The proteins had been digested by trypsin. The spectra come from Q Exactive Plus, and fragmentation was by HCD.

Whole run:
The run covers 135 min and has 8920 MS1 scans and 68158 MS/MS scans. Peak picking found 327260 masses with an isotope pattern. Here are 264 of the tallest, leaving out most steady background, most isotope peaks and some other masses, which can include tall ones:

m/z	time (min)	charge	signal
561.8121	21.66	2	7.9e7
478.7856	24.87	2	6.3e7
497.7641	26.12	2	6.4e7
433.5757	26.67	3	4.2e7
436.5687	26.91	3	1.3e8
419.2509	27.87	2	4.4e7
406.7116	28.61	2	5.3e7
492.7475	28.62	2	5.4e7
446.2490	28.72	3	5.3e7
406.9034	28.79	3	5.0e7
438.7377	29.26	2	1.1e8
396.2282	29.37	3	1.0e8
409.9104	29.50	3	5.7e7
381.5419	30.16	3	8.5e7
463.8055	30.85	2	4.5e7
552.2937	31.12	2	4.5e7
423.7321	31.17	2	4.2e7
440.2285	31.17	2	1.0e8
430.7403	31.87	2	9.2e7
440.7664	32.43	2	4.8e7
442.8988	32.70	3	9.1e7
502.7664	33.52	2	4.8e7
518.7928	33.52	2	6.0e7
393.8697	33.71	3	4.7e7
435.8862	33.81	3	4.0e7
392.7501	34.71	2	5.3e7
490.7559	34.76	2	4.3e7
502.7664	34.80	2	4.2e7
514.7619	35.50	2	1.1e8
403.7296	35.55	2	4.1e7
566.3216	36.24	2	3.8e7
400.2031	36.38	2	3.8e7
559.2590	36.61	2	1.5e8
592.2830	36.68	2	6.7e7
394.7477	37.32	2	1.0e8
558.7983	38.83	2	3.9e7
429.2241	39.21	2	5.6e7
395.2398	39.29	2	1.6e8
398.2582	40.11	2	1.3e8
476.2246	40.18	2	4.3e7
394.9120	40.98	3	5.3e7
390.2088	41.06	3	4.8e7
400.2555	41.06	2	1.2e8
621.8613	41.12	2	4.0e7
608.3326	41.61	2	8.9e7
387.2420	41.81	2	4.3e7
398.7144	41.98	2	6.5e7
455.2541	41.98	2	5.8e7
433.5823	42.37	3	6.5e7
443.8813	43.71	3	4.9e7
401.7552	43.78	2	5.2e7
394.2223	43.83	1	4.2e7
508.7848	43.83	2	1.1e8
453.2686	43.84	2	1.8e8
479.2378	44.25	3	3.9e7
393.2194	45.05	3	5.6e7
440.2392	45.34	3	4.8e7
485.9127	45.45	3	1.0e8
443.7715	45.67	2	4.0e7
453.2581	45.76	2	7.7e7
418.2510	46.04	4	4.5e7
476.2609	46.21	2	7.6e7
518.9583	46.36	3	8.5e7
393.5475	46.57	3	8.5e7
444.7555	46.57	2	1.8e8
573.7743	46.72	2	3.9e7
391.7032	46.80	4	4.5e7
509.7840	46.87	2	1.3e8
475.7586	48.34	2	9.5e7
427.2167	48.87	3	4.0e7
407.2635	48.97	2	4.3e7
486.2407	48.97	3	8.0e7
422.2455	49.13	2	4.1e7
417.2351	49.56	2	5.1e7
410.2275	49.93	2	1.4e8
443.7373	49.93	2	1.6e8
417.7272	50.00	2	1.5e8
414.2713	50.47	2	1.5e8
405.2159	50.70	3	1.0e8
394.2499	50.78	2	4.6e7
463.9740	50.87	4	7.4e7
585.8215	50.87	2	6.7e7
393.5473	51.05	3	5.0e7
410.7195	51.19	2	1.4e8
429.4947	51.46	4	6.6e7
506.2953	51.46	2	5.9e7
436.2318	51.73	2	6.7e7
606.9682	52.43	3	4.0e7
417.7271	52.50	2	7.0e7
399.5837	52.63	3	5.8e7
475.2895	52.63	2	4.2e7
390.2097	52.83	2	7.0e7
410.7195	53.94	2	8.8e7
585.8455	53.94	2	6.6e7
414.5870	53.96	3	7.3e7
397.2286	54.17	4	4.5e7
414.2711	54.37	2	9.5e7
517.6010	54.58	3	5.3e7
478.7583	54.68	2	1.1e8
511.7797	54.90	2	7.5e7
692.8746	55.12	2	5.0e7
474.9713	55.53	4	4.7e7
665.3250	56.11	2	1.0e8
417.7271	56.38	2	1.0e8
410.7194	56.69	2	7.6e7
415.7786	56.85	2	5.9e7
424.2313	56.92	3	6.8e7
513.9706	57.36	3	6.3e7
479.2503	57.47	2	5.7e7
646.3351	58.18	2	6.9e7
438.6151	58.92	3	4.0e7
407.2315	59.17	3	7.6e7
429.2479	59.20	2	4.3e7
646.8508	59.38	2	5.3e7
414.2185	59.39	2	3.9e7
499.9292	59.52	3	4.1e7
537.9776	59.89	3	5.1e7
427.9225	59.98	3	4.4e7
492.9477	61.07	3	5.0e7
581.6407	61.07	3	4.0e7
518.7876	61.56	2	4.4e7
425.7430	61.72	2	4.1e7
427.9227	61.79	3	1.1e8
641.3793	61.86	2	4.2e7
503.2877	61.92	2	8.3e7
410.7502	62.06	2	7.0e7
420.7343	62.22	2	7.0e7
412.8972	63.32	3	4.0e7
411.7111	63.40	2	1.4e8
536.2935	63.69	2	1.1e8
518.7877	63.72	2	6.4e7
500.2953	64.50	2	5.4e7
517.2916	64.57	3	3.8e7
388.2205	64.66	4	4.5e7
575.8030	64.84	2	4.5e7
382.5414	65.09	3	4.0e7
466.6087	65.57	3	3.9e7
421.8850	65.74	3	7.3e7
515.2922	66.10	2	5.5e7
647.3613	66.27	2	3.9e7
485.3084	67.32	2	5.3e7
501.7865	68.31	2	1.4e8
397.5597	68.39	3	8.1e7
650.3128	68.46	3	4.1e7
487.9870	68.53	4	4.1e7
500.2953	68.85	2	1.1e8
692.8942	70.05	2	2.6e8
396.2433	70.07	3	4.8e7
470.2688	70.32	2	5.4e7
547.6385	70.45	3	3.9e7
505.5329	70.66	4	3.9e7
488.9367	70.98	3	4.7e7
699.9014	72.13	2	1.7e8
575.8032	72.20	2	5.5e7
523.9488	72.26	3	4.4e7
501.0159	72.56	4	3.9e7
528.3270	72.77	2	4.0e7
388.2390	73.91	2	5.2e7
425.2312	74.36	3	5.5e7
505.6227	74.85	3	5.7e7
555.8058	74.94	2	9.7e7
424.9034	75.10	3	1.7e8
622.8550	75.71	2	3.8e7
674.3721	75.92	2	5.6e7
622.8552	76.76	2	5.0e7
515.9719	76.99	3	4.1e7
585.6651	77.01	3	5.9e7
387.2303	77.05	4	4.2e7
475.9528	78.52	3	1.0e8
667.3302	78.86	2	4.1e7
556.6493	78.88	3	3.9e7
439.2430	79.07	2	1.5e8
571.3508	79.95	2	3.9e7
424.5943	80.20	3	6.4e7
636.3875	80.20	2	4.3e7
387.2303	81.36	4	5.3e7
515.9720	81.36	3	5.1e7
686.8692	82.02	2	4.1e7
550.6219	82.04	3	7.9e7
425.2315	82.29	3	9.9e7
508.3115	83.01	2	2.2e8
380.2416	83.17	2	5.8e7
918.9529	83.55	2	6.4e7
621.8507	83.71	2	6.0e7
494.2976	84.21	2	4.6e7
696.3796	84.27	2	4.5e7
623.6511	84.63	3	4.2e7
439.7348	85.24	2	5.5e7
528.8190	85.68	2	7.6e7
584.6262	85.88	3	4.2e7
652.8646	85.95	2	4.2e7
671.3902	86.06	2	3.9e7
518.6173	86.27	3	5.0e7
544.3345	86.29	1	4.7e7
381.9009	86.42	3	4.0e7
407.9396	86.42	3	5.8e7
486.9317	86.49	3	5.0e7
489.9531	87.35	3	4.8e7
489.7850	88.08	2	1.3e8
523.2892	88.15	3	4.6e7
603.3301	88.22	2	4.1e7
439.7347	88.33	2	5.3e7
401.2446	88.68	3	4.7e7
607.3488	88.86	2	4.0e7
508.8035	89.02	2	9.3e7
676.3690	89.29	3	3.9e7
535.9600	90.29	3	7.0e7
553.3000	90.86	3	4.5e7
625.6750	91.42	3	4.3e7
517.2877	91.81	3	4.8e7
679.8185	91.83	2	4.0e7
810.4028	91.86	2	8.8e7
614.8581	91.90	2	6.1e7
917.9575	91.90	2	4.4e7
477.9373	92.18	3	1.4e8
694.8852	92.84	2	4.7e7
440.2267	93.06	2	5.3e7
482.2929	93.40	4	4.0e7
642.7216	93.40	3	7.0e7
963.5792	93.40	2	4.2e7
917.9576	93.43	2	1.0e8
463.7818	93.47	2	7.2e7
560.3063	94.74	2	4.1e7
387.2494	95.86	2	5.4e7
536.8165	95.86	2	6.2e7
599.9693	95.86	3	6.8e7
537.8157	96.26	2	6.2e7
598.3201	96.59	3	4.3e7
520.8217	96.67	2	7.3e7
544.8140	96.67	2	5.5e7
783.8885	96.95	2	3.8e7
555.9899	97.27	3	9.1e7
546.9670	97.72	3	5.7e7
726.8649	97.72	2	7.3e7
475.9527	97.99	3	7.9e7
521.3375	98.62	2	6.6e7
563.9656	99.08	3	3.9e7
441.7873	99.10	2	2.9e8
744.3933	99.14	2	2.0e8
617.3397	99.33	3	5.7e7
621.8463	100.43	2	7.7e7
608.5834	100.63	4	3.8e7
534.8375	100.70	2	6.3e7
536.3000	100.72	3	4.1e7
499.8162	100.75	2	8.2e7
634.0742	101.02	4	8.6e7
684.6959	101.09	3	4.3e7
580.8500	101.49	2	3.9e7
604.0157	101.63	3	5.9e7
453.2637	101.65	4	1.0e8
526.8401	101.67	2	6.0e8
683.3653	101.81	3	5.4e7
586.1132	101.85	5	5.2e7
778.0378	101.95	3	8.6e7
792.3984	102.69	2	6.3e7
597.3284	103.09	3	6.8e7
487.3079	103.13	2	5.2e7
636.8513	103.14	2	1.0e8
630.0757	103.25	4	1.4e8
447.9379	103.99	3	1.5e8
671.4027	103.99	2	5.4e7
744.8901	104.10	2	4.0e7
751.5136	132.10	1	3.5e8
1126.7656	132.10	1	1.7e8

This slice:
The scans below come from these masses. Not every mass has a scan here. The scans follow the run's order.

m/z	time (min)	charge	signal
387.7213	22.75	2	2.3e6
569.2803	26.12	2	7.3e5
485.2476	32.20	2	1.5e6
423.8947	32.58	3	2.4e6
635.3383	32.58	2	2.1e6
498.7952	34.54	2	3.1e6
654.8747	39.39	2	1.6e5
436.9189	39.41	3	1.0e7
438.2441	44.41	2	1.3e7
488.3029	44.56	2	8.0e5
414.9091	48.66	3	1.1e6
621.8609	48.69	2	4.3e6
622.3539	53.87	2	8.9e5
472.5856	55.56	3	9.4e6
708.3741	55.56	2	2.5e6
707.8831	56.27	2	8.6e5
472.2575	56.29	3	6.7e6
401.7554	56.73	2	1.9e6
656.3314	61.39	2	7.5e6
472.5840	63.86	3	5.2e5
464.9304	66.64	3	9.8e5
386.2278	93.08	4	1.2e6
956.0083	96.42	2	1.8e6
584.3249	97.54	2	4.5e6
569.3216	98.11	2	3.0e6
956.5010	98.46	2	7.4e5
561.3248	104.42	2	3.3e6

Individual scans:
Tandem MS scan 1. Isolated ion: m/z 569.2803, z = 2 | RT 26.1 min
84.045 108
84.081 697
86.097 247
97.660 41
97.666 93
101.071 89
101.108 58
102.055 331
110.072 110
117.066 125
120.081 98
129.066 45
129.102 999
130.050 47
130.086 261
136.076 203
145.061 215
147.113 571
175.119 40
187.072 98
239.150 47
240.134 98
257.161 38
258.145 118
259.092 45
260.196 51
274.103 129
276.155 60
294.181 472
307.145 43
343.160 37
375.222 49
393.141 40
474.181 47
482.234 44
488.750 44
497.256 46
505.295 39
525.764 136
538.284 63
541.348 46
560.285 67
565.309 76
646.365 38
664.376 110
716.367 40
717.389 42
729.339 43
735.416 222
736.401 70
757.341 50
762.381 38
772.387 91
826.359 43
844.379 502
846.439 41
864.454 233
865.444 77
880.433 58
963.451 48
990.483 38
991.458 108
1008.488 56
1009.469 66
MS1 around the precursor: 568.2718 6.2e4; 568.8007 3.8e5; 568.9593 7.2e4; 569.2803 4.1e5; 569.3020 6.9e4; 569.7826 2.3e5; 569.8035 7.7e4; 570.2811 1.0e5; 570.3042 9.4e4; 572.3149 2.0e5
Rank 1: SGEEAVRDFK
P(correct): 99%
Marked peaks: 129.102 (y1-H2O); 84.081 (imm K-NH3); 147.113 (y1); 844.379 (b8); 294.181 (y2); 102.055 (imm E); 130.086 (y1-NH3); 864.454 (y7); 735.416 (y6); 145.061 (b2); 525.764 (y9²⁺); 274.103 (b3); 117.066 (a2); 664.376 (y5); 84.045 (imm E-H2O); 120.081 (imm F); 187.072 (int(GE)); 565.309 (y4); 101.108 (imm K); 474.181 (b5); 497.256 (y8²⁺); 259.092 (int(EE)); 846.439 (y7-H2O); 646.365 (y5-H2O)
Probable second peptide in the scan: KQINDYVEK (2+, m/z 568.80): 257.161 (b2); 276.155 (y2); 375.222 (y3); 538.284 (y4); 762.381 (b6); 990.483 (b8)

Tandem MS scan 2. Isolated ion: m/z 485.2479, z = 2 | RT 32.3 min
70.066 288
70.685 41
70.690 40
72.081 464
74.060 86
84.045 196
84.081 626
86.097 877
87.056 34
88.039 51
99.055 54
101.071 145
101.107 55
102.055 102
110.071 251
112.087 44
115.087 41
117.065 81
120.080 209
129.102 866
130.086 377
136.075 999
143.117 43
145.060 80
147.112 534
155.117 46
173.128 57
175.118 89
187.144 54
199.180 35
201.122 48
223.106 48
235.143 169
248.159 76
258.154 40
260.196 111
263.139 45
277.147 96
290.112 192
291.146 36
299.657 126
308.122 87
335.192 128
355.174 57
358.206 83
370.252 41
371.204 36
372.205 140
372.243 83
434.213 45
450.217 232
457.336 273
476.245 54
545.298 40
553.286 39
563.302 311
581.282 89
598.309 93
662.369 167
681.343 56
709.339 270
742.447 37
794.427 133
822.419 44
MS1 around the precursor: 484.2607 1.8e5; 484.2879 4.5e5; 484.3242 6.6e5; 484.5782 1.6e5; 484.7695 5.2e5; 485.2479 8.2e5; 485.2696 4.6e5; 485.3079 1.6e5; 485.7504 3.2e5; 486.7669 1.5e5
Rank 1: GSYVLN(+0.98)STK
P(correct): 99%
Marked peaks: 136.075 (imm Y); 86.097 (imm L/I); 129.102 (y1-H2O); 84.081 (imm K-NH3); 147.112 (y1); 72.081 (imm V); 130.086 (y1-NH3); 563.302 (y5); 450.217 (y4); 290.112 (b3-H2O); 235.143 (int(YV-CO)); 662.369 (y6); 335.192 (y3); 308.122 (b3); 74.060 (imm T); 117.065 (a2); 145.060 (b2); 248.159 (y2); 101.107 (imm K); 476.245 (precursor-H2O²⁺); 263.139 (int(YV))

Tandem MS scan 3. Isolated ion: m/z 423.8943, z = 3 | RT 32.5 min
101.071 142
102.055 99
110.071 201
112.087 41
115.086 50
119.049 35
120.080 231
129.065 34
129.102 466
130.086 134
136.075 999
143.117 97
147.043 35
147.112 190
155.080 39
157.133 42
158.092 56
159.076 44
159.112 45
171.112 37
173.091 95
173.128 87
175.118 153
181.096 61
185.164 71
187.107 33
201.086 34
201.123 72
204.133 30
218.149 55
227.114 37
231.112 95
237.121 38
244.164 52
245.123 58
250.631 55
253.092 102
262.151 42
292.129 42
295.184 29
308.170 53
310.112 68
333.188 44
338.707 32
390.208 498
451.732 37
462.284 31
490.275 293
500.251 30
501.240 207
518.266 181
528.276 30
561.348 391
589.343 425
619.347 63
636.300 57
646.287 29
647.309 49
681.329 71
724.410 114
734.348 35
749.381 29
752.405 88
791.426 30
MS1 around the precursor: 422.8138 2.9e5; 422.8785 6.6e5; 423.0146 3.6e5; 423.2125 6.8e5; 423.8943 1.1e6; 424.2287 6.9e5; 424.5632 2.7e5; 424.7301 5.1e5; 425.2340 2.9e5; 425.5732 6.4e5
Rank 1: RIYGVYQGASR
P(correct): 99%
Marked peaks: 136.075 (imm Y); 390.208 (y4); 589.343 (b5); 561.348 (a5); 490.275 (b4); 501.240 (y5-NH3); 518.266 (y5); 175.118 (y1); 101.071 (imm Q); 724.410 (a6); 752.405 (b6); 681.329 (y6); 245.123 (y2-NH3); 158.092 (y1-NH3); 250.631 (y5-H2O²⁺); 333.188 (y3); 159.076 (int(AS)); 262.151 (y2); 292.129 (int(YQ)); 112.087 (imm R-NH3); 129.065 (int(GA)); 462.284 (a4); 500.251 (y5-H2O)

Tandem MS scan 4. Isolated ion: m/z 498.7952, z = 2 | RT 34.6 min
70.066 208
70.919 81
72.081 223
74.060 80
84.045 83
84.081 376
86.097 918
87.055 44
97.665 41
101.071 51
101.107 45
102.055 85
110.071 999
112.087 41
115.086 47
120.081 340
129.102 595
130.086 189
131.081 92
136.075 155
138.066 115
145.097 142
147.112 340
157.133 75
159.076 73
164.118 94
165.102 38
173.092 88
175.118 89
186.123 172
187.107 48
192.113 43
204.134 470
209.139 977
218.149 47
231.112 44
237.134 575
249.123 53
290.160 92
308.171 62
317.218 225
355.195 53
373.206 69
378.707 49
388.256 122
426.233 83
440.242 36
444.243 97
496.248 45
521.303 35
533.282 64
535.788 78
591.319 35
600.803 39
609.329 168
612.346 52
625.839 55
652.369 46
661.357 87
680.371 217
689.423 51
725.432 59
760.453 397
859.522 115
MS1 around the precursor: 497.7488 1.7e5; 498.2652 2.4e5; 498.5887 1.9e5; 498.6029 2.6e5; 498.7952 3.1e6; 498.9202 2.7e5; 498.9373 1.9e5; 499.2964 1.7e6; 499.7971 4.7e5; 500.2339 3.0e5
Rank 1: HVASTLALGK
P(correct): 99%
Marked peaks: 110.071 (imm H); 209.139 (a2); 86.097 (imm L/I); 129.102 (y1-H2O); 237.134 (b2); 204.134 (y2); 760.453 (y8); 84.081 (imm K-NH3); 147.112 (y1); 317.218 (y3); 72.081 (imm V); 680.371 (b7); 130.086 (y1-NH3); 186.123 (y2-H2O); 609.329 (b6); 388.256 (y4); 859.522 (y9); 290.160 (b3-H2O); 131.081 (int(AS-CO)); 74.060 (imm T); 159.076 (int(AS)); 373.206 (int(ASTL)); 308.171 (b3); 689.423 (y7); 187.107 (y2-NH3); 496.248 (b5); 101.107 (imm K); 591.319 (b6-H2O)

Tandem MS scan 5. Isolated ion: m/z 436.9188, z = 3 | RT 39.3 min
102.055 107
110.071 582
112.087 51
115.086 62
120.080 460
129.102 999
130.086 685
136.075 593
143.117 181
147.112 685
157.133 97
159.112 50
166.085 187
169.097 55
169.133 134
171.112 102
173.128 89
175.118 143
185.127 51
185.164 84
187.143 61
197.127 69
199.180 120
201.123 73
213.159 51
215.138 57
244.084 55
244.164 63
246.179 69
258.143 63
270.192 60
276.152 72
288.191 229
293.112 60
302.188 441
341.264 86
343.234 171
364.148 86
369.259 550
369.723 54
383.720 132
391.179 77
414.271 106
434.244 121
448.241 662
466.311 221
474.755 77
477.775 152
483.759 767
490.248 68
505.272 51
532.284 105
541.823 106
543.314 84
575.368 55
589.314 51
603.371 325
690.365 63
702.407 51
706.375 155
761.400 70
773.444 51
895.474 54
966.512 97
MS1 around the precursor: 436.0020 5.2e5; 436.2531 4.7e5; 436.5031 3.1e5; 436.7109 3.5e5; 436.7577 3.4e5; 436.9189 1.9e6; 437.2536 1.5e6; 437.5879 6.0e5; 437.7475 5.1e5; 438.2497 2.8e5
Rank 1: RLVPHYEAPVK
P(correct): 99%
Marked peaks: 129.102 (y1-H2O); 483.759 (b8²⁺); 130.086 (y1-NH3); 147.112 (y1); 448.241 (b7²⁺); 136.075 (imm Y); 110.071 (imm H); 369.259 (b3); 302.188 (b5²⁺); 603.371 (b5); 466.311 (b4); 343.234 (y3); 706.375 (y6); 169.133 (int(VP-CO)); 383.720 (b6²⁺); 102.055 (imm E); 414.271 (y4); 532.284 (b9²⁺); 966.512 (b8); 364.148 (int(YEA)); 341.264 (a3); 543.314 (y5); 185.164 (int(LV-CO)); 474.755 (b8-H2O²⁺); 246.179 (y2); 197.127 (int(VP)); 270.192 (b2); 293.112 (int(YE)); 169.097 (int(AP)); 895.474 (b7); 112.087 (imm R-NH3); 213.159 (int(LV))

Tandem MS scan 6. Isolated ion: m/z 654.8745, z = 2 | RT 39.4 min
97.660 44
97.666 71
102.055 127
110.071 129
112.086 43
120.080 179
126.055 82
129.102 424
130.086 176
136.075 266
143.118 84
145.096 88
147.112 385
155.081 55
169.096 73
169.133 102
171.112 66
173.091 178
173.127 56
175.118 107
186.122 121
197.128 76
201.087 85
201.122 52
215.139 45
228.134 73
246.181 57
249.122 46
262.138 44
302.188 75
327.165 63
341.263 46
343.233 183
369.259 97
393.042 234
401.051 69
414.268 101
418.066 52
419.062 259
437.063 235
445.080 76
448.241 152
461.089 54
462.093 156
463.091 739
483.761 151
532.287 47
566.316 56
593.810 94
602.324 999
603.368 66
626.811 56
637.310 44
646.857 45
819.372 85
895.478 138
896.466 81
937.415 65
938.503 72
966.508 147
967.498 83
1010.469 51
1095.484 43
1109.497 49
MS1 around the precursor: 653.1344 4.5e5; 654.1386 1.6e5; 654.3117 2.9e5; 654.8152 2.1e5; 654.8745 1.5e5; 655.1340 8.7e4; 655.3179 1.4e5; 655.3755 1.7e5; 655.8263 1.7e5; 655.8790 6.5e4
Same neutral mass as scan 5, in a different charge state and at about the same time. Shared peaks include scan 5's b7²⁺, b8, b8²⁺, b9²⁺, y1, y2, y3 and y4.
Rank 1: RLVPHYEAPVK
P(correct): 99%
Marked peaks: 129.102 (y1-H2O); 147.112 (y1); 136.075 (imm Y); 343.233 (y3); 130.086 (y1-NH3); 448.241 (b7²⁺); 483.761 (b8²⁺); 966.508 (b8); 895.478 (b7); 110.071 (imm H); 102.055 (imm E); 414.268 (y4); 369.259 (b3); 302.188 (b5²⁺); 603.368 (b5); 246.181 (y2); 532.287 (b9²⁺); 341.263 (a3); 112.086 (imm R-NH3)

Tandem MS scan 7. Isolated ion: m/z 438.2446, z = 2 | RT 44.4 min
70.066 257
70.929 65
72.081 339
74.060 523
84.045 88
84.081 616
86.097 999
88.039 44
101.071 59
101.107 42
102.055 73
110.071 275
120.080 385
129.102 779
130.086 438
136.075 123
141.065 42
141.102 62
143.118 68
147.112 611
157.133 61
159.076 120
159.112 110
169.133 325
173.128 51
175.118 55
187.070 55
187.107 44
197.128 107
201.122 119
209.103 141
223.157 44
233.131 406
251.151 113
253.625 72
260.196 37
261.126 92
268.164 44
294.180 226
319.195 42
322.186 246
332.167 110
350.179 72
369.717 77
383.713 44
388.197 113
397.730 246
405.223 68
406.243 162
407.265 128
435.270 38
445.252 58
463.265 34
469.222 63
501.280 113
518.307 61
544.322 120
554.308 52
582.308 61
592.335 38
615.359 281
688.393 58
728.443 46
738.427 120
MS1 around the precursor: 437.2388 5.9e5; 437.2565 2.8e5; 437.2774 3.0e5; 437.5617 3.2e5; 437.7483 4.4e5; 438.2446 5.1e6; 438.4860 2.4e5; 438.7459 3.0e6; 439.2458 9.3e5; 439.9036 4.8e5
Rank 1: M(+15.99)LAHLFK
P(correct): 99%
Marked peaks: 86.097 (imm L/I); 129.102 (y1-H2O); 84.081 (imm K-NH3); 147.112 (y1); 130.086 (y1-NH3); 233.131 (a2); 120.080 (imm F); 615.359 (y5); 110.071 (imm H); 322.186 (int(LAH)); 294.180 (y2); 406.243 (precursor-CH4SO²⁺); 209.103 (int(AH)); 407.265 (y3); 544.322 (y4); 251.151 (int(HL)); 332.167 (b3); 197.128 (b2-CH4SO); 261.126 (b2); 405.223 (b4-CH4SO); 469.222 (b4); 582.308 (b5); 518.307 (b5-CH4SO); 554.308 (a5); 728.443 (y6); 268.164 (b3-CH4SO); 223.157 (int(HL-CO)); 101.107 (imm K); 435.270 (int(LAHL))

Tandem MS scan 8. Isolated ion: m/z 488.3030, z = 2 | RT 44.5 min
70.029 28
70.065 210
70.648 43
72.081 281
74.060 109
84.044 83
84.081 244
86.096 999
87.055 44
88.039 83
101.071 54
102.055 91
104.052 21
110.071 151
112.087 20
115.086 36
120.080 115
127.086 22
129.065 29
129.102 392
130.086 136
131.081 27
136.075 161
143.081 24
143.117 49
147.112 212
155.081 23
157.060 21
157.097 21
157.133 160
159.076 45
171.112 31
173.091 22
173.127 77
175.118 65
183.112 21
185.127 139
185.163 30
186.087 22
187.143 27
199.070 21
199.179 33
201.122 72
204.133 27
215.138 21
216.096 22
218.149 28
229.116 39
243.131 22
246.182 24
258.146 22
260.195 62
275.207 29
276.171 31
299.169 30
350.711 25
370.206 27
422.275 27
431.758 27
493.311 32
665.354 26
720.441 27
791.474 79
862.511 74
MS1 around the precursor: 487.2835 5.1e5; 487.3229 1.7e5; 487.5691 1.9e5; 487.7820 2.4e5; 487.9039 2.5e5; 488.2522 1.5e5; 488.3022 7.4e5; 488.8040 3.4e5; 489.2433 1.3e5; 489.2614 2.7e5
Rank 1: IAANLAFKK
P(correct): 99%
Marked peaks: 86.096 (imm L/I); 129.102 (y1-H2O); 84.081 (imm K-NH3); 147.112 (y1); 157.133 (a2); 185.127 (b2); 130.086 (y1-NH3); 120.080 (imm F); 791.474 (y7); 862.511 (y8); 87.055 (imm N); 115.086 (int(AA-CO)); 493.311 (y4); 276.171 (int(FK)); 299.169 (int(ANL)); 275.207 (y2); 431.758 (y8²⁺); 422.275 (y3); 370.206 (b4); 720.441 (y6); 143.081 (int(AA)); 186.087 (int(AN))

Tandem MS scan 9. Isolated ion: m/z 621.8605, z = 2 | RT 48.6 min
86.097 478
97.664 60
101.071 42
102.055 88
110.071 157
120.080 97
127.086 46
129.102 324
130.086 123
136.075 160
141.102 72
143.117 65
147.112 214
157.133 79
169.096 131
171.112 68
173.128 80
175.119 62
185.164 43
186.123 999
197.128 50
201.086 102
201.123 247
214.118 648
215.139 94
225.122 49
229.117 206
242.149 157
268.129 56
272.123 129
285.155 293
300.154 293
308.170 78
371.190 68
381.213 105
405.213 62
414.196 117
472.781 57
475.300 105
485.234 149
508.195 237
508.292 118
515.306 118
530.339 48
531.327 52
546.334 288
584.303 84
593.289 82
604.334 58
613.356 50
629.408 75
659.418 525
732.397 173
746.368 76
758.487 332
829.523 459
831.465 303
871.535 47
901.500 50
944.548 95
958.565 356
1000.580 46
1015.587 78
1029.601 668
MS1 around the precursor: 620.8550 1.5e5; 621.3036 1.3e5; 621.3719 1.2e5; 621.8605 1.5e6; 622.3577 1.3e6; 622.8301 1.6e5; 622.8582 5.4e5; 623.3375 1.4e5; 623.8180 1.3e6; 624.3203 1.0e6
Rank 1: NVAEAVIAARTK
P(correct): 99%
Marked peaks: 186.123 (a2); 1029.601 (y10); 214.118 (b2); 659.418 (y6); 86.097 (imm L/I); 829.523 (y8); 958.565 (y9); 758.487 (y7); 129.102 (y1-H2O); 285.155 (b3); 300.154 (int(VAE)); 546.334 (y5); 147.112 (y1); 485.234 (b5); 272.123 (int(AEA)); 130.086 (y1-NH3); 515.306 (y10²⁺); 414.196 (b4); 475.300 (y4); 201.086 (int(AE)); 102.055 (imm E); 584.303 (b6); 171.112 (int(VA)); 371.190 (int(VAEA)); 143.117 (int(VA-CO)); 268.129 (b3-NH3)

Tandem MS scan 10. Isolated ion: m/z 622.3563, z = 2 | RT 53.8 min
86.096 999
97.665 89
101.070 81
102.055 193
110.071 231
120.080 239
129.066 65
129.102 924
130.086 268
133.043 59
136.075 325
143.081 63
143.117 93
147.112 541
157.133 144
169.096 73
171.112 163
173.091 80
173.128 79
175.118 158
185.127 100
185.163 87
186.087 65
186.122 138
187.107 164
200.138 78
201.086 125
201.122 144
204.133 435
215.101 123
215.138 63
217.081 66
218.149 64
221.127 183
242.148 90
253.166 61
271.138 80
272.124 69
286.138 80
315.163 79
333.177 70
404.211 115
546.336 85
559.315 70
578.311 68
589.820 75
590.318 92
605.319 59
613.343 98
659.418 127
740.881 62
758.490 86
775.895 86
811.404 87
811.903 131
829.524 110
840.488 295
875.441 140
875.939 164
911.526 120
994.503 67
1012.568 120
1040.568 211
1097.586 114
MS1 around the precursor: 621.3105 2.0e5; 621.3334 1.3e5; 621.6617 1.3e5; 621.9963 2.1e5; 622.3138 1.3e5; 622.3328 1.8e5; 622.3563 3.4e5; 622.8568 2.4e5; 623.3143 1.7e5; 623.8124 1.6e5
Compared with scan 9, the neutral mass is about 0.99 Da heavier. Recurring here: that scan's y1, y5, y6, y7 and y8. Moved by the same mass: that scan's b3 to 286.138.
Rank 1: N(+0.98)VAEAVIAARTK
P(correct): 98%
Marked peaks: 86.096 (imm L/I); 129.102 (y1-H2O); 147.112 (y1); 130.086 (y1-NH3); 102.055 (imm E); 187.107 (a2); 659.418 (y6); 215.101 (b2); 1012.568 (y10-NH3); 1097.586 (b11); 829.524 (y8); 613.343 (precursor-H2O²⁺); 758.490 (y7); 546.336 (y5); 286.138 (b3); 272.124 (int(AEA))

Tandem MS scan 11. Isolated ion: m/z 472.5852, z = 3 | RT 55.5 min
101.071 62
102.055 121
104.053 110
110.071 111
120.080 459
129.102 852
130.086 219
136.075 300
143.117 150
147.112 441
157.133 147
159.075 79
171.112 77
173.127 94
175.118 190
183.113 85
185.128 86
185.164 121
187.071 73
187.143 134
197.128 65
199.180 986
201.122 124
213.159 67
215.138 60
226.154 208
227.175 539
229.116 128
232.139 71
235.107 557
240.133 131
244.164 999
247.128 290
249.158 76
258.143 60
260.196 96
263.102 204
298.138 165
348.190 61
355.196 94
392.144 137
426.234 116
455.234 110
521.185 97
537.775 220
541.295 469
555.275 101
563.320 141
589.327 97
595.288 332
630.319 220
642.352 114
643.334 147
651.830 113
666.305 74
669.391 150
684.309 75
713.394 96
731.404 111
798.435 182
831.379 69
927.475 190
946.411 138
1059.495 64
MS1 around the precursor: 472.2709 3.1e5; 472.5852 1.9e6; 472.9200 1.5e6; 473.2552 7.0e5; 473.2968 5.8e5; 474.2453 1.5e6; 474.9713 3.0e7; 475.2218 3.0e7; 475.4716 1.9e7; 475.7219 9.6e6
Rank 1: ILN(+0.98)FEEKPAEPK
P(correct): 99%
Marked peaks: 244.164 (y2); 199.180 (a2); 129.102 (y1-H2O); 235.107 (int(N(+0.98)F-CO)); 227.175 (b2); 541.295 (y5); 120.080 (imm F); 147.112 (y1); 595.288 (y10²⁺); 537.775 (y9²⁺); 130.086 (y1-NH3); 226.154 (y2-H2O); 263.102 (int(N(+0.98)F)); 927.475 (y8); 798.435 (y7); 298.138 (int(PAE)); 669.391 (y6); 392.144 (int(N(+0.98)FE)); 240.133 (int(EK-H2O)); 229.116 (int(LN(+0.98))); 201.122 (int(LN(+0.98)-CO)); 102.055 (imm E); 426.234 (y4-H2O); 651.830 (y11²⁺); 455.234 (y8-H2O²⁺); 521.185 (int(N(+0.98)FEE)); 355.196 (y3-H2O); 258.143 (int(EK))

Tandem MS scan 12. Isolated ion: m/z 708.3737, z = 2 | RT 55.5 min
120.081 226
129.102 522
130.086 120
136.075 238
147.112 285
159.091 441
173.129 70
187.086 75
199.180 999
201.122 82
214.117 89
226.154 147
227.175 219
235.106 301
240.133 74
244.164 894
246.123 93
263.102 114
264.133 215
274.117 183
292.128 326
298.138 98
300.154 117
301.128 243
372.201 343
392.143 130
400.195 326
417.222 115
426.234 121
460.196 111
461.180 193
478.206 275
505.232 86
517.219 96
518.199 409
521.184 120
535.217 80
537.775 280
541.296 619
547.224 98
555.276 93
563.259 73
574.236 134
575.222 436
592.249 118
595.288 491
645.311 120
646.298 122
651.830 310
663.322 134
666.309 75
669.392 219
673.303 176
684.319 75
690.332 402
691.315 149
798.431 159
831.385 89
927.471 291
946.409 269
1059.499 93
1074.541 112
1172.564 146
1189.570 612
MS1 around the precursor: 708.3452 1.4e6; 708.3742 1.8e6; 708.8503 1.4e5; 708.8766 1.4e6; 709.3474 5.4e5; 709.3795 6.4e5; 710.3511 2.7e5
Same neutral mass as scan 11, at another charge and at about the same time. Shared peaks include that scan's y2, y5, y6, y7, y8, y9²⁺, y10²⁺ and y11²⁺.
Rank 1: ILN(+0.98)FEEKPAEPK
P(correct): 99%
Marked peaks: 199.180 (a2); 244.164 (y2); 541.296 (y5); 1189.570 (y10); 129.102 (y1-H2O); 595.288 (y10²⁺); 651.830 (y11²⁺); 235.106 (int(N(+0.98)F-CO)); 927.471 (y8); 147.112 (y1); 537.775 (y9²⁺); 120.081 (imm F); 669.392 (y6); 227.175 (b2); 798.431 (y7); 226.154 (y2-H2O); 392.143 (int(N(+0.98)FE)); 426.234 (y4-H2O); 130.086 (y1-NH3); 521.184 (int(N(+0.98)FEE)); 263.102 (int(N(+0.98)F)); 1074.541 (y9); 298.138 (int(PAE))

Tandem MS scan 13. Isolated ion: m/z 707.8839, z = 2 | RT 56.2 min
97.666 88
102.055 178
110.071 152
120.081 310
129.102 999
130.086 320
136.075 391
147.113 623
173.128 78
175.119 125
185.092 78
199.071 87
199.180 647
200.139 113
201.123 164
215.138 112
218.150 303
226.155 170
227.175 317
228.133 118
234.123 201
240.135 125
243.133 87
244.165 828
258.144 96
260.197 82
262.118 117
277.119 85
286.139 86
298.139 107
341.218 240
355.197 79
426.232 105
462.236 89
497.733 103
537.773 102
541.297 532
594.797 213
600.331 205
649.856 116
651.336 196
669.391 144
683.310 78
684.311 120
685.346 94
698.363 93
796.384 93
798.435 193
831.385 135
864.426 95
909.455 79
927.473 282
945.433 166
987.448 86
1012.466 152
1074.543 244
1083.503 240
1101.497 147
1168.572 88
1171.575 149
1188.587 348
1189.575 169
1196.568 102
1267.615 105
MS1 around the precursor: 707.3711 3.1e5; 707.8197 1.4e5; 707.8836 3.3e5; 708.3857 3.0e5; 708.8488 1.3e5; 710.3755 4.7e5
Compared with scan 12, the neutral mass is about 0.98 Da lighter. Recurring here: scan 12's y1, y2, y5, y6, y7, y8, y9 and y9²⁺. Moved by the same mass, divided by the ion's charge: that scan's y10 to 1188.587, y10²⁺ to 594.797, y11²⁺ to 651.336.
Rank 1: ILNFEEKPAEPK
P(correct): 99%
Marked peaks: 129.102 (y1-H2O); 244.165 (y2); 199.180 (a2); 147.113 (y1); 541.297 (y5); 1188.587 (y10); 130.086 (y1-NH3); 227.175 (b2); 120.081 (imm F); 927.473 (y8); 1074.543 (y9); 341.218 (b3); 594.797 (y10²⁺); 234.123 (int(NF-CO)); 651.336 (y11²⁺); 798.435 (y7); 102.055 (imm E); 226.155 (y2-H2O); 669.391 (y6); 240.135 (int(EK-H2O)); 228.133 (int(LN)); 262.118 (int(NF)); 200.139 (int(LN-CO)); 298.139 (int(PAE)); 426.232 (y4-H2O); 537.773 (y9²⁺); 258.144 (int(EK)); 277.119 (int(FE)); 355.197 (y3-H2O)

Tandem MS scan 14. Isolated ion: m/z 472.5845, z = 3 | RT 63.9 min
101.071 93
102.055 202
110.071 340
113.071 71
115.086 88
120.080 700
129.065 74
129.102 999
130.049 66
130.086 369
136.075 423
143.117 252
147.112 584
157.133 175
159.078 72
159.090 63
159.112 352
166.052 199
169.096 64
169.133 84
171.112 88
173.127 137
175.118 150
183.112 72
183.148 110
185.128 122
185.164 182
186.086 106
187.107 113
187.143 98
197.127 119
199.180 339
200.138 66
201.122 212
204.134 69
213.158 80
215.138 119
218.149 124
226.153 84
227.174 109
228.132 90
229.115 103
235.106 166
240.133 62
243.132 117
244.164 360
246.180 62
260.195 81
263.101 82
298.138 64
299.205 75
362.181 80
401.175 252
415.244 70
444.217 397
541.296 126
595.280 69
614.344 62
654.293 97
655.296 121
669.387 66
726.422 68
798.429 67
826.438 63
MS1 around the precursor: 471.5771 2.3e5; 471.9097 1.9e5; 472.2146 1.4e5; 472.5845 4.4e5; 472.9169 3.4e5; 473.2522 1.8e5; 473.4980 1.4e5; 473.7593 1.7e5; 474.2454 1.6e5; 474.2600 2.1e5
The same neutral mass as scan 12, in a different charge state, but 8 min later. Recurring here: scan 12's b2, y1, y2, y5, y6, y7 and y10²⁺.
Rank 1: ILN(+0.98)FEEKPAEPK
P(correct): 95%
Marked peaks: 129.102 (y1-H2O); 120.080 (imm F); 147.112 (y1); 130.086 (y1-NH3); 244.164 (y2); 199.180 (a2); 102.055 (imm E); 541.296 (y5); 187.107 (y3²⁺); 227.174 (b2); 226.153 (y2-H2O); 595.280 (y10²⁺); 798.429 (y7); 669.387 (y6); 298.138 (int(PAE))

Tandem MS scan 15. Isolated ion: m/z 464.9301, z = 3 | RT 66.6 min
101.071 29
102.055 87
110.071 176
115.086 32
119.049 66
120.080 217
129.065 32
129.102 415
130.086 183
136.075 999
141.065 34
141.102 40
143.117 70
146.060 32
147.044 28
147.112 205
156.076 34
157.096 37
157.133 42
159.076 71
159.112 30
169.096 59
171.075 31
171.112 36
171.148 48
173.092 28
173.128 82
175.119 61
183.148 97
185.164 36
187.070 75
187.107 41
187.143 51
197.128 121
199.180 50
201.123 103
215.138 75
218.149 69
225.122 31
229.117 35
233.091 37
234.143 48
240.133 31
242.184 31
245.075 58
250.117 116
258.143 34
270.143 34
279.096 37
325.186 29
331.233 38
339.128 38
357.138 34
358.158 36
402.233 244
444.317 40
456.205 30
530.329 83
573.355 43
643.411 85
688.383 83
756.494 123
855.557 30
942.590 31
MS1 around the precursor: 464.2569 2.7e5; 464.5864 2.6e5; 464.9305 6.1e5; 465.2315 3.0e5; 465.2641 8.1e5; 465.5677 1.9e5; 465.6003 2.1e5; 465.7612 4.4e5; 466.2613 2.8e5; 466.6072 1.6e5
Rank 1: YN(+0.98)ATSVLLKPASK
P(correct): 90%
Marked peaks: 136.075 (imm Y); 129.102 (y1-H2O); 402.233 (y4); 147.112 (y1); 130.086 (y1-NH3); 756.494 (y7); 643.411 (y6); 530.329 (y5); 234.143 (y2); 279.096 (b2); 942.590 (y9); 855.557 (y8)

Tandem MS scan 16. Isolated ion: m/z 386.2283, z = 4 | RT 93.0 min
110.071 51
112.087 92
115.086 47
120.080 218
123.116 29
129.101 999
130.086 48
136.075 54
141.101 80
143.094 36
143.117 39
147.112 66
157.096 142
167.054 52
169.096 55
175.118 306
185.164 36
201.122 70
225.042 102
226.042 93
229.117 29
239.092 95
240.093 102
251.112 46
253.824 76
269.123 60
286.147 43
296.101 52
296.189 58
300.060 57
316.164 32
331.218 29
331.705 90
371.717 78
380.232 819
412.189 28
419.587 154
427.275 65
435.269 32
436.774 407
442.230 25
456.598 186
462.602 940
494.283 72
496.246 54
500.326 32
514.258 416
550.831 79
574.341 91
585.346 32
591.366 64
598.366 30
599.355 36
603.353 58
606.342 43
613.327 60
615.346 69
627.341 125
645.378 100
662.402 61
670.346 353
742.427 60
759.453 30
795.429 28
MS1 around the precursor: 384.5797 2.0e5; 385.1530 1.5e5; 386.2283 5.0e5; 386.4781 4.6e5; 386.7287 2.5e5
Rank 1: GVERLDIPAFLRR
P(correct): 99%
Marked peaks: 129.101 (a2); 462.602 (y11³⁺); 380.232 (y6²⁺); 514.258 (int(ERLD)); 436.774 (y7²⁺); 670.346 (b6); 175.118 (y1); 120.080 (imm F); 456.598 (b12³⁺); 419.587 (y10³⁺); 157.096 (b2); 645.378 (y5-NH3); 112.087 (imm R-NH3); 574.341 (y4-NH3); 331.705 (y5²⁺); 141.101 (int(PA-CO)); 550.831 (y9²⁺); 371.717 (y6-NH3²⁺); 253.824 (y6³⁺); 494.283 (y8²⁺); 201.122 (int(VE-CO)); 427.275 (y3-NH3); 591.366 (y4); 662.402 (y5); 742.427 (y6-NH3); 296.189 (y4²⁺); 169.096 (int(PA)); 286.147 (int(ER)); 606.342 (b11²⁺); 316.164 (int(PAF)); 585.346 (int(PAFLR)); 759.453 (y6); 229.117 (int(VE)); 331.218 (y2)

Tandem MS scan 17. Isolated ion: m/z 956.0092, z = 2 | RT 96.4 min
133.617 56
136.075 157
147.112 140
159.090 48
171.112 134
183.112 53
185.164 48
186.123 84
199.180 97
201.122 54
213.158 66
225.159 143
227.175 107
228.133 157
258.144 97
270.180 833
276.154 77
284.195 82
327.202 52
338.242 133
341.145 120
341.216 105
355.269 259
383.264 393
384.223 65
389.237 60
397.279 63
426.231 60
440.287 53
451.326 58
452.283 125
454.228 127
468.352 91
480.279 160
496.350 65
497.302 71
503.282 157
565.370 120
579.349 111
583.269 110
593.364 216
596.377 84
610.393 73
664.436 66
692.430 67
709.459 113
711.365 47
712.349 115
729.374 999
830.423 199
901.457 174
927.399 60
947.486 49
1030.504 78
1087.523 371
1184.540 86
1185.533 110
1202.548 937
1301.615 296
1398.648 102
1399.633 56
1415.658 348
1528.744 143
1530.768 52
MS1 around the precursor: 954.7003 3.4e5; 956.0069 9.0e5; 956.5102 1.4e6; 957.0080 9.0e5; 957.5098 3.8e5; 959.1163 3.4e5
Rank 1: IGVLLNVN(+0.98)GEATPENIEK
P(correct): 99%
Marked peaks: 729.374 (y6); 1202.548 (y11); 270.180 (b3); 383.264 (b4); 1087.523 (y10); 1415.658 (y13); 1301.615 (y12); 355.269 (a4); 593.364 (b6-NH3); 830.423 (y7); 901.457 (y8); 503.282 (y4); 228.133 (int(LN)); 1528.744 (y14); 147.112 (y1); 171.112 (b2); 454.228 (int(PENI)); 341.145 (int(PEN)); 712.349 (y6-NH3); 709.459 (b7); 1185.533 (y11-NH3); 583.269 (int(PENIE)); 227.175 (int(LL)); 341.216 (int(LLN)); 199.180 (int(LL-CO)); 258.144 (y2-H2O); 468.352 (a5); 1184.540 (y11-H2O); 1030.504 (y9); 276.154 (y2); 610.393 (b6); 692.430 (b7-NH3); 213.158 (int(VL)); 496.350 (b5); 389.237 (y3); 440.287 (int(VLLN)); 327.202 (int(LNV)); 947.486 (precursor-NH3²⁺); 185.164 (int(VL-CO)); 711.365 (y6-H2O)

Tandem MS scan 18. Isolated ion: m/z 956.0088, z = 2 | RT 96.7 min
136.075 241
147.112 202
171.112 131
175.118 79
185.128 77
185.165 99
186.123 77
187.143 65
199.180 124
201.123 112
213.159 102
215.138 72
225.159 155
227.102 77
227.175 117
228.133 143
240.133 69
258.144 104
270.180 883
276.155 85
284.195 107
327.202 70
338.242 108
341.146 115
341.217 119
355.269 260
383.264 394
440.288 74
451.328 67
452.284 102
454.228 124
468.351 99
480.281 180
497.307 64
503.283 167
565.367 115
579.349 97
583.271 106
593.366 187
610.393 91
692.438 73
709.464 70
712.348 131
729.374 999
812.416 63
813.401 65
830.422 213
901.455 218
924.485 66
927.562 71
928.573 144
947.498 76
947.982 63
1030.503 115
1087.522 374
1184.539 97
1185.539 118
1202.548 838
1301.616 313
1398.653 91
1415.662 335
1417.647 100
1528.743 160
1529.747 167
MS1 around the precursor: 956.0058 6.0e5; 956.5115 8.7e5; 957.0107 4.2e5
The same precursor as scan 17 and at about the same time. Recurring here: scan 17's y7, y8, y9, y10, y11, y12, y13 and y14.
Rank 1: IGVLLNVN(+0.98)GEATPENIEK
P(correct): 99%
Marked peaks: 729.374 (y6); 270.180 (b3); 1202.548 (y11); 383.264 (b4); 1087.522 (y10); 1415.662 (y13); 1301.616 (y12); 355.269 (a4); 901.455 (y8); 830.422 (y7); 147.112 (y1); 593.366 (b6-NH3); 1529.747 (y14 13C); 503.283 (y4); 1528.743 (y14); 228.133 (int(LN)); 712.348 (y6-NH3); 171.112 (b2); 199.180 (int(LL-CO)); 454.228 (int(PENI)); 341.217 (int(LLN)); 1185.539 (y11-H2O 13C); 227.175 (int(LL)); 1030.503 (y9); 341.146 (int(PEN)); 583.271 (int(PENIE)); 258.144 (y2-H2O); 213.159 (int(VL)); 185.165 (int(VL-CO)); 1184.539 (y11-H2O); 610.393 (b6); 276.155 (y2); 227.102 (int(PE)); 947.498 (precursor-NH3²⁺); 440.288 (int(VLLN)); 692.438 (b7-NH3); 709.464 (b7); 327.202 (int(LNV)); 813.401 (y7-NH3); 812.416 (y7-H2O)

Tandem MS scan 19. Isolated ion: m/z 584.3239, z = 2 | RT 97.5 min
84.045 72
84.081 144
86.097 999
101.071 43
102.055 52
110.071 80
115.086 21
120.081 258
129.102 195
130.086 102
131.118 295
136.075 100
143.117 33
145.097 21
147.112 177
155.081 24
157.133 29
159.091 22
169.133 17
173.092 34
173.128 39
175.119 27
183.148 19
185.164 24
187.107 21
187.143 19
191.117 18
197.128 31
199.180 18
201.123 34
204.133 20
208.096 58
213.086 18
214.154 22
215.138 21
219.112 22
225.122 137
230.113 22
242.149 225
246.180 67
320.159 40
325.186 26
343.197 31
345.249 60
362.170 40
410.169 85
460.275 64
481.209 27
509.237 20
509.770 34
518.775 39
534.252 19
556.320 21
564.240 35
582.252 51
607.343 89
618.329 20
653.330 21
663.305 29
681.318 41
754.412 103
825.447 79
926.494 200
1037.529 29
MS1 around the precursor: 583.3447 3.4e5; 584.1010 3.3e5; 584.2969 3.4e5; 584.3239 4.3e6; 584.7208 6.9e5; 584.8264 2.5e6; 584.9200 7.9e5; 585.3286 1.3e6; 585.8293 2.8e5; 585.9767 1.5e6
Rank 1: LQTAFFDVVK
P(correct): 99%
Marked peaks: 86.097 (imm L/I); 120.081 (imm F); 242.149 (b2); 926.494 (y8); 129.102 (y1-H2O); 147.112 (y1); 84.081 (imm K-NH3); 225.122 (b2-NH3); 754.412 (y6); 130.086 (y1-NH3); 607.343 (y5); 410.169 (int(FFD)); 825.447 (y7); 84.045 (imm Q-NH3); 246.180 (y2); 460.275 (y4); 345.249 (y3); 101.071 (imm Q); 320.159 (int(TAF)); 362.170 (int(FDV)); 518.775 (y9-H2O²⁺); 173.092 (int(TA)); 343.197 (b3); 1037.529 (y9-NH3); 481.209 (int(AFFD)); 325.186 (b3-H2O); 155.081 (int(TA-H2O)); 230.113 (int(QT)); 214.154 (a2); 219.112 (int(AF)); 145.097 (int(TA-CO)); 509.237 (int(FFDV)); 191.117 (int(AF-CO))

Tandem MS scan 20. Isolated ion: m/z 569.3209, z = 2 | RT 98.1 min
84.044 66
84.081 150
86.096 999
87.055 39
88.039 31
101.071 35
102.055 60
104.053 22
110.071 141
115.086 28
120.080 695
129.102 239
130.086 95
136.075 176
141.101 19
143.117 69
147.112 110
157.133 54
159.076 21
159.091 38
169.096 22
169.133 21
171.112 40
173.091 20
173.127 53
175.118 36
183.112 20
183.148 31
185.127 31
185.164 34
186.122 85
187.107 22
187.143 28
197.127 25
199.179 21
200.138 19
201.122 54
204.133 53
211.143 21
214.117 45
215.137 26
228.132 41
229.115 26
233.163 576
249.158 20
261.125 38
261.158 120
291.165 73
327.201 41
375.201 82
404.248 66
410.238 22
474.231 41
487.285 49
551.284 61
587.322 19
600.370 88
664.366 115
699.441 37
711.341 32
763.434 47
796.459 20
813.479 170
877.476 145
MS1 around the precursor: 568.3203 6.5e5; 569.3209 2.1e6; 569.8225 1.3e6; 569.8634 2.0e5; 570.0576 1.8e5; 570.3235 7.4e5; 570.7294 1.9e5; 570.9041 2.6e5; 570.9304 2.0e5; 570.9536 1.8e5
Rank 1: FINVLM(+15.99)LSGK
P(correct): 99%
Marked peaks: 86.096 (imm L/I); 120.080 (imm F); 233.163 (a2); 129.102 (y1-H2O); 813.479 (y8-CH4SO); 84.081 (imm K-NH3); 877.476 (y8); 261.158 (b2); 664.366 (y6); 147.112 (y1); 130.086 (y1-NH3); 600.370 (y6-CH4SO); 186.122 (y2-H2O); 375.201 (b3); 291.165 (y3); 404.248 (y4); 551.284 (y5); 201.122 (int(LS)); 173.127 (int(LS-CO)); 204.133 (y2); 487.285 (y5-CH4SO); 763.434 (y7); 214.117 (int(NV)); 228.132 (int(IN)); 327.201 (int(INV)); 87.055 (imm N); 261.125 (int(LM(+15.99))); 187.107 (y2-NH3); 104.053 (imm M); 183.112 (int(LS-H2O)); 200.138 (int(IN-CO))

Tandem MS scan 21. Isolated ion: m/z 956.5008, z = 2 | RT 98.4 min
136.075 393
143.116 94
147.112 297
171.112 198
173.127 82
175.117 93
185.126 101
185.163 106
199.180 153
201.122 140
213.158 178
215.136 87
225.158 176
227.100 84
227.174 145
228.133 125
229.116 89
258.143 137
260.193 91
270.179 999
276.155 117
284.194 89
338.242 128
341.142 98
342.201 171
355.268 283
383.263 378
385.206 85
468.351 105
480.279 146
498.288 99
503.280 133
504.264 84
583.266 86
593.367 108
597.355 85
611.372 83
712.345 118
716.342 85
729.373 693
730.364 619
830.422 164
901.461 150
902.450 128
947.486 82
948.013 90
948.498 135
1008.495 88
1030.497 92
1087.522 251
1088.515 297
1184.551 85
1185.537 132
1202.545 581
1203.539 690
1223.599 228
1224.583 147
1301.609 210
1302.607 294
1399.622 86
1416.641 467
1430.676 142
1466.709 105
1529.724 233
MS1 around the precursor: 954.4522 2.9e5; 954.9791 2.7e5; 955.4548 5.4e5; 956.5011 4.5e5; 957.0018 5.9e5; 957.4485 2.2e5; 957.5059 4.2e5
Relative to scan 17, this peptide measures about 0.98 Da heavier. The peaks in common include that scan's y4, y6, y7, y8, y9, y10, y11 and y12. Moved by the same mass: that scan's b6 to 611.372, y13 to 1416.641, y14 to 1529.724.
Rank 1: IGVLLN(+0.98)VN(+0.98)GEATPENIEK
P(correct): 99%
Marked peaks: 270.179 (b3); 729.373 (y6); 1203.539 (y11 13C); 1202.545 (y11); 1416.641 (y13); 383.263 (b4); 147.112 (y1); 1302.607 (y12 13C); 355.268 (a4); 1087.522 (y10); 1529.724 (y14); 1301.609 (y12); 171.112 (b2); 213.158 (int(VL)); 342.201 (int(LLN(+0.98))); 830.422 (y7); 199.180 (int(LL-CO)); 901.461 (y8); 227.174 (int(LL)); 201.122 (int(LN(+0.98)-CO)); 258.143 (y2-H2O); 503.280 (y4); 228.133 (int(NI)); 712.345 (y6-NH3); 276.155 (y2); 593.367 (b6-H2O); 185.163 (int(VL-CO)); 341.142 (int(PEN)); 143.116 (a2); 1030.497 (y9); 229.116 (int(LN(+0.98))); 1399.622 (y13-NH3); 583.266 (int(PENIE)); 227.100 (int(PE)); 611.372 (b6); 947.486 (precursor-H2O²⁺)

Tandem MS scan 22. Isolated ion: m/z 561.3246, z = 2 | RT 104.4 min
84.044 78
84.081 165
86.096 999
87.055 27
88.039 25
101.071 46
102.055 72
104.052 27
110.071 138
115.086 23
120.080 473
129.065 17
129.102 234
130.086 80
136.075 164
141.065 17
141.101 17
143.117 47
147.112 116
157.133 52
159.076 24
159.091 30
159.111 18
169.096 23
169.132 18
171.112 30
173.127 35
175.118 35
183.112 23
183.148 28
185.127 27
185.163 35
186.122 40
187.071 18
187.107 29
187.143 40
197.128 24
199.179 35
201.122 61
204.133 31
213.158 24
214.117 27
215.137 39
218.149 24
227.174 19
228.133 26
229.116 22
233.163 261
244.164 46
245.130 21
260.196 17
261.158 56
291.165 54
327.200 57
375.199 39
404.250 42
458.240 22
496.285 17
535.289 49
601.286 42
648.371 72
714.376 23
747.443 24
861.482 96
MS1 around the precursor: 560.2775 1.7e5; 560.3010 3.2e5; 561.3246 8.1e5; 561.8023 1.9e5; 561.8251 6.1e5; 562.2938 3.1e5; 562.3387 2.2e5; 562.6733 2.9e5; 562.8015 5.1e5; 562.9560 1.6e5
Compared with scan 20, the neutral mass is about 15.99 Da lighter. The peaks in common include scan 20's b2, b3, y1, y2, y3 and y4. Moved by the same mass: scan 20's y5 to 535.289, y6 to 648.371, y7 to 747.443, y8 to 861.482.
Rank 1: FINVLMLSGK
P(correct): 99%
Marked peaks: 86.096 (imm L/I); 120.080 (imm F); 233.163 (a2); 129.102 (y1-H2O); 84.081 (imm K-NH3); 147.112 (y1); 861.482 (y8); 130.086 (y1-NH3); 648.371 (y6); 201.122 (int(LS)); 327.200 (int(INV)); 261.158 (b2); 291.165 (y3); 535.289 (y5); 404.250 (y4); 186.122 (y2-H2O); 375.199 (b3); 185.163 (int(VL-CO)); 173.127 (int(LS-CO)); 204.133 (y2); 187.107 (y2-NH3); 87.055 (imm N); 214.117 (int(NV)); 104.052 (imm M); 228.133 (int(IN)); 213.158 (int(VL)); 747.443 (y7); 183.112 (int(LS-H2O)); 458.240 (int(NVLM)); 245.130 (int(LM))

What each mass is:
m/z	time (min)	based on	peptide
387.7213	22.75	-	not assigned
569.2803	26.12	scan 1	SGEEAVRDFK
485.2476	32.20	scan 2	GSYVLN(+0.98)STK
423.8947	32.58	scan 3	RIYGVYQGASR
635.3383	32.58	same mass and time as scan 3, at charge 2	RIYGVYQGASR
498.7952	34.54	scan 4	HVASTLALGK
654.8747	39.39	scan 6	RLVPHYEAPVK
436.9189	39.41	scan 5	RLVPHYEAPVK
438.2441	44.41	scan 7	M(+15.99)LAHLFK
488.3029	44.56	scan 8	IAANLAFKK
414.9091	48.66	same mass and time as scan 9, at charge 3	NVAEAVIAARTK
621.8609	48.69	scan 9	NVAEAVIAARTK
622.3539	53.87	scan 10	N(+0.98)VAEAVIAARTK
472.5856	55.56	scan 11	ILN(+0.98)FEEKPAEPK
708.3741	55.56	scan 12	ILN(+0.98)FEEKPAEPK
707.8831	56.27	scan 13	ILNFEEKPAEPK
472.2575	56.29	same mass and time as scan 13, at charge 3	ILNFEEKPAEPK
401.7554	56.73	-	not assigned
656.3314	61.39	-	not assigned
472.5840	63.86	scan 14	ILN(+0.98)FEEKPAEPK
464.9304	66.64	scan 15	YN(+0.98)ATSVLLKPASK
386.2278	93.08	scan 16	GVERLDIPAFLRR
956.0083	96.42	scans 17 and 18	IGVLLNVN(+0.98)GEATPENIEK
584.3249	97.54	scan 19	LQTAFFDVVK
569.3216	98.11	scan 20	FINVLM(+15.99)LSGK
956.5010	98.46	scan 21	IGVLLN(+0.98)VN(+0.98)GEATPENIEK
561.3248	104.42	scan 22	FINVLMLSGK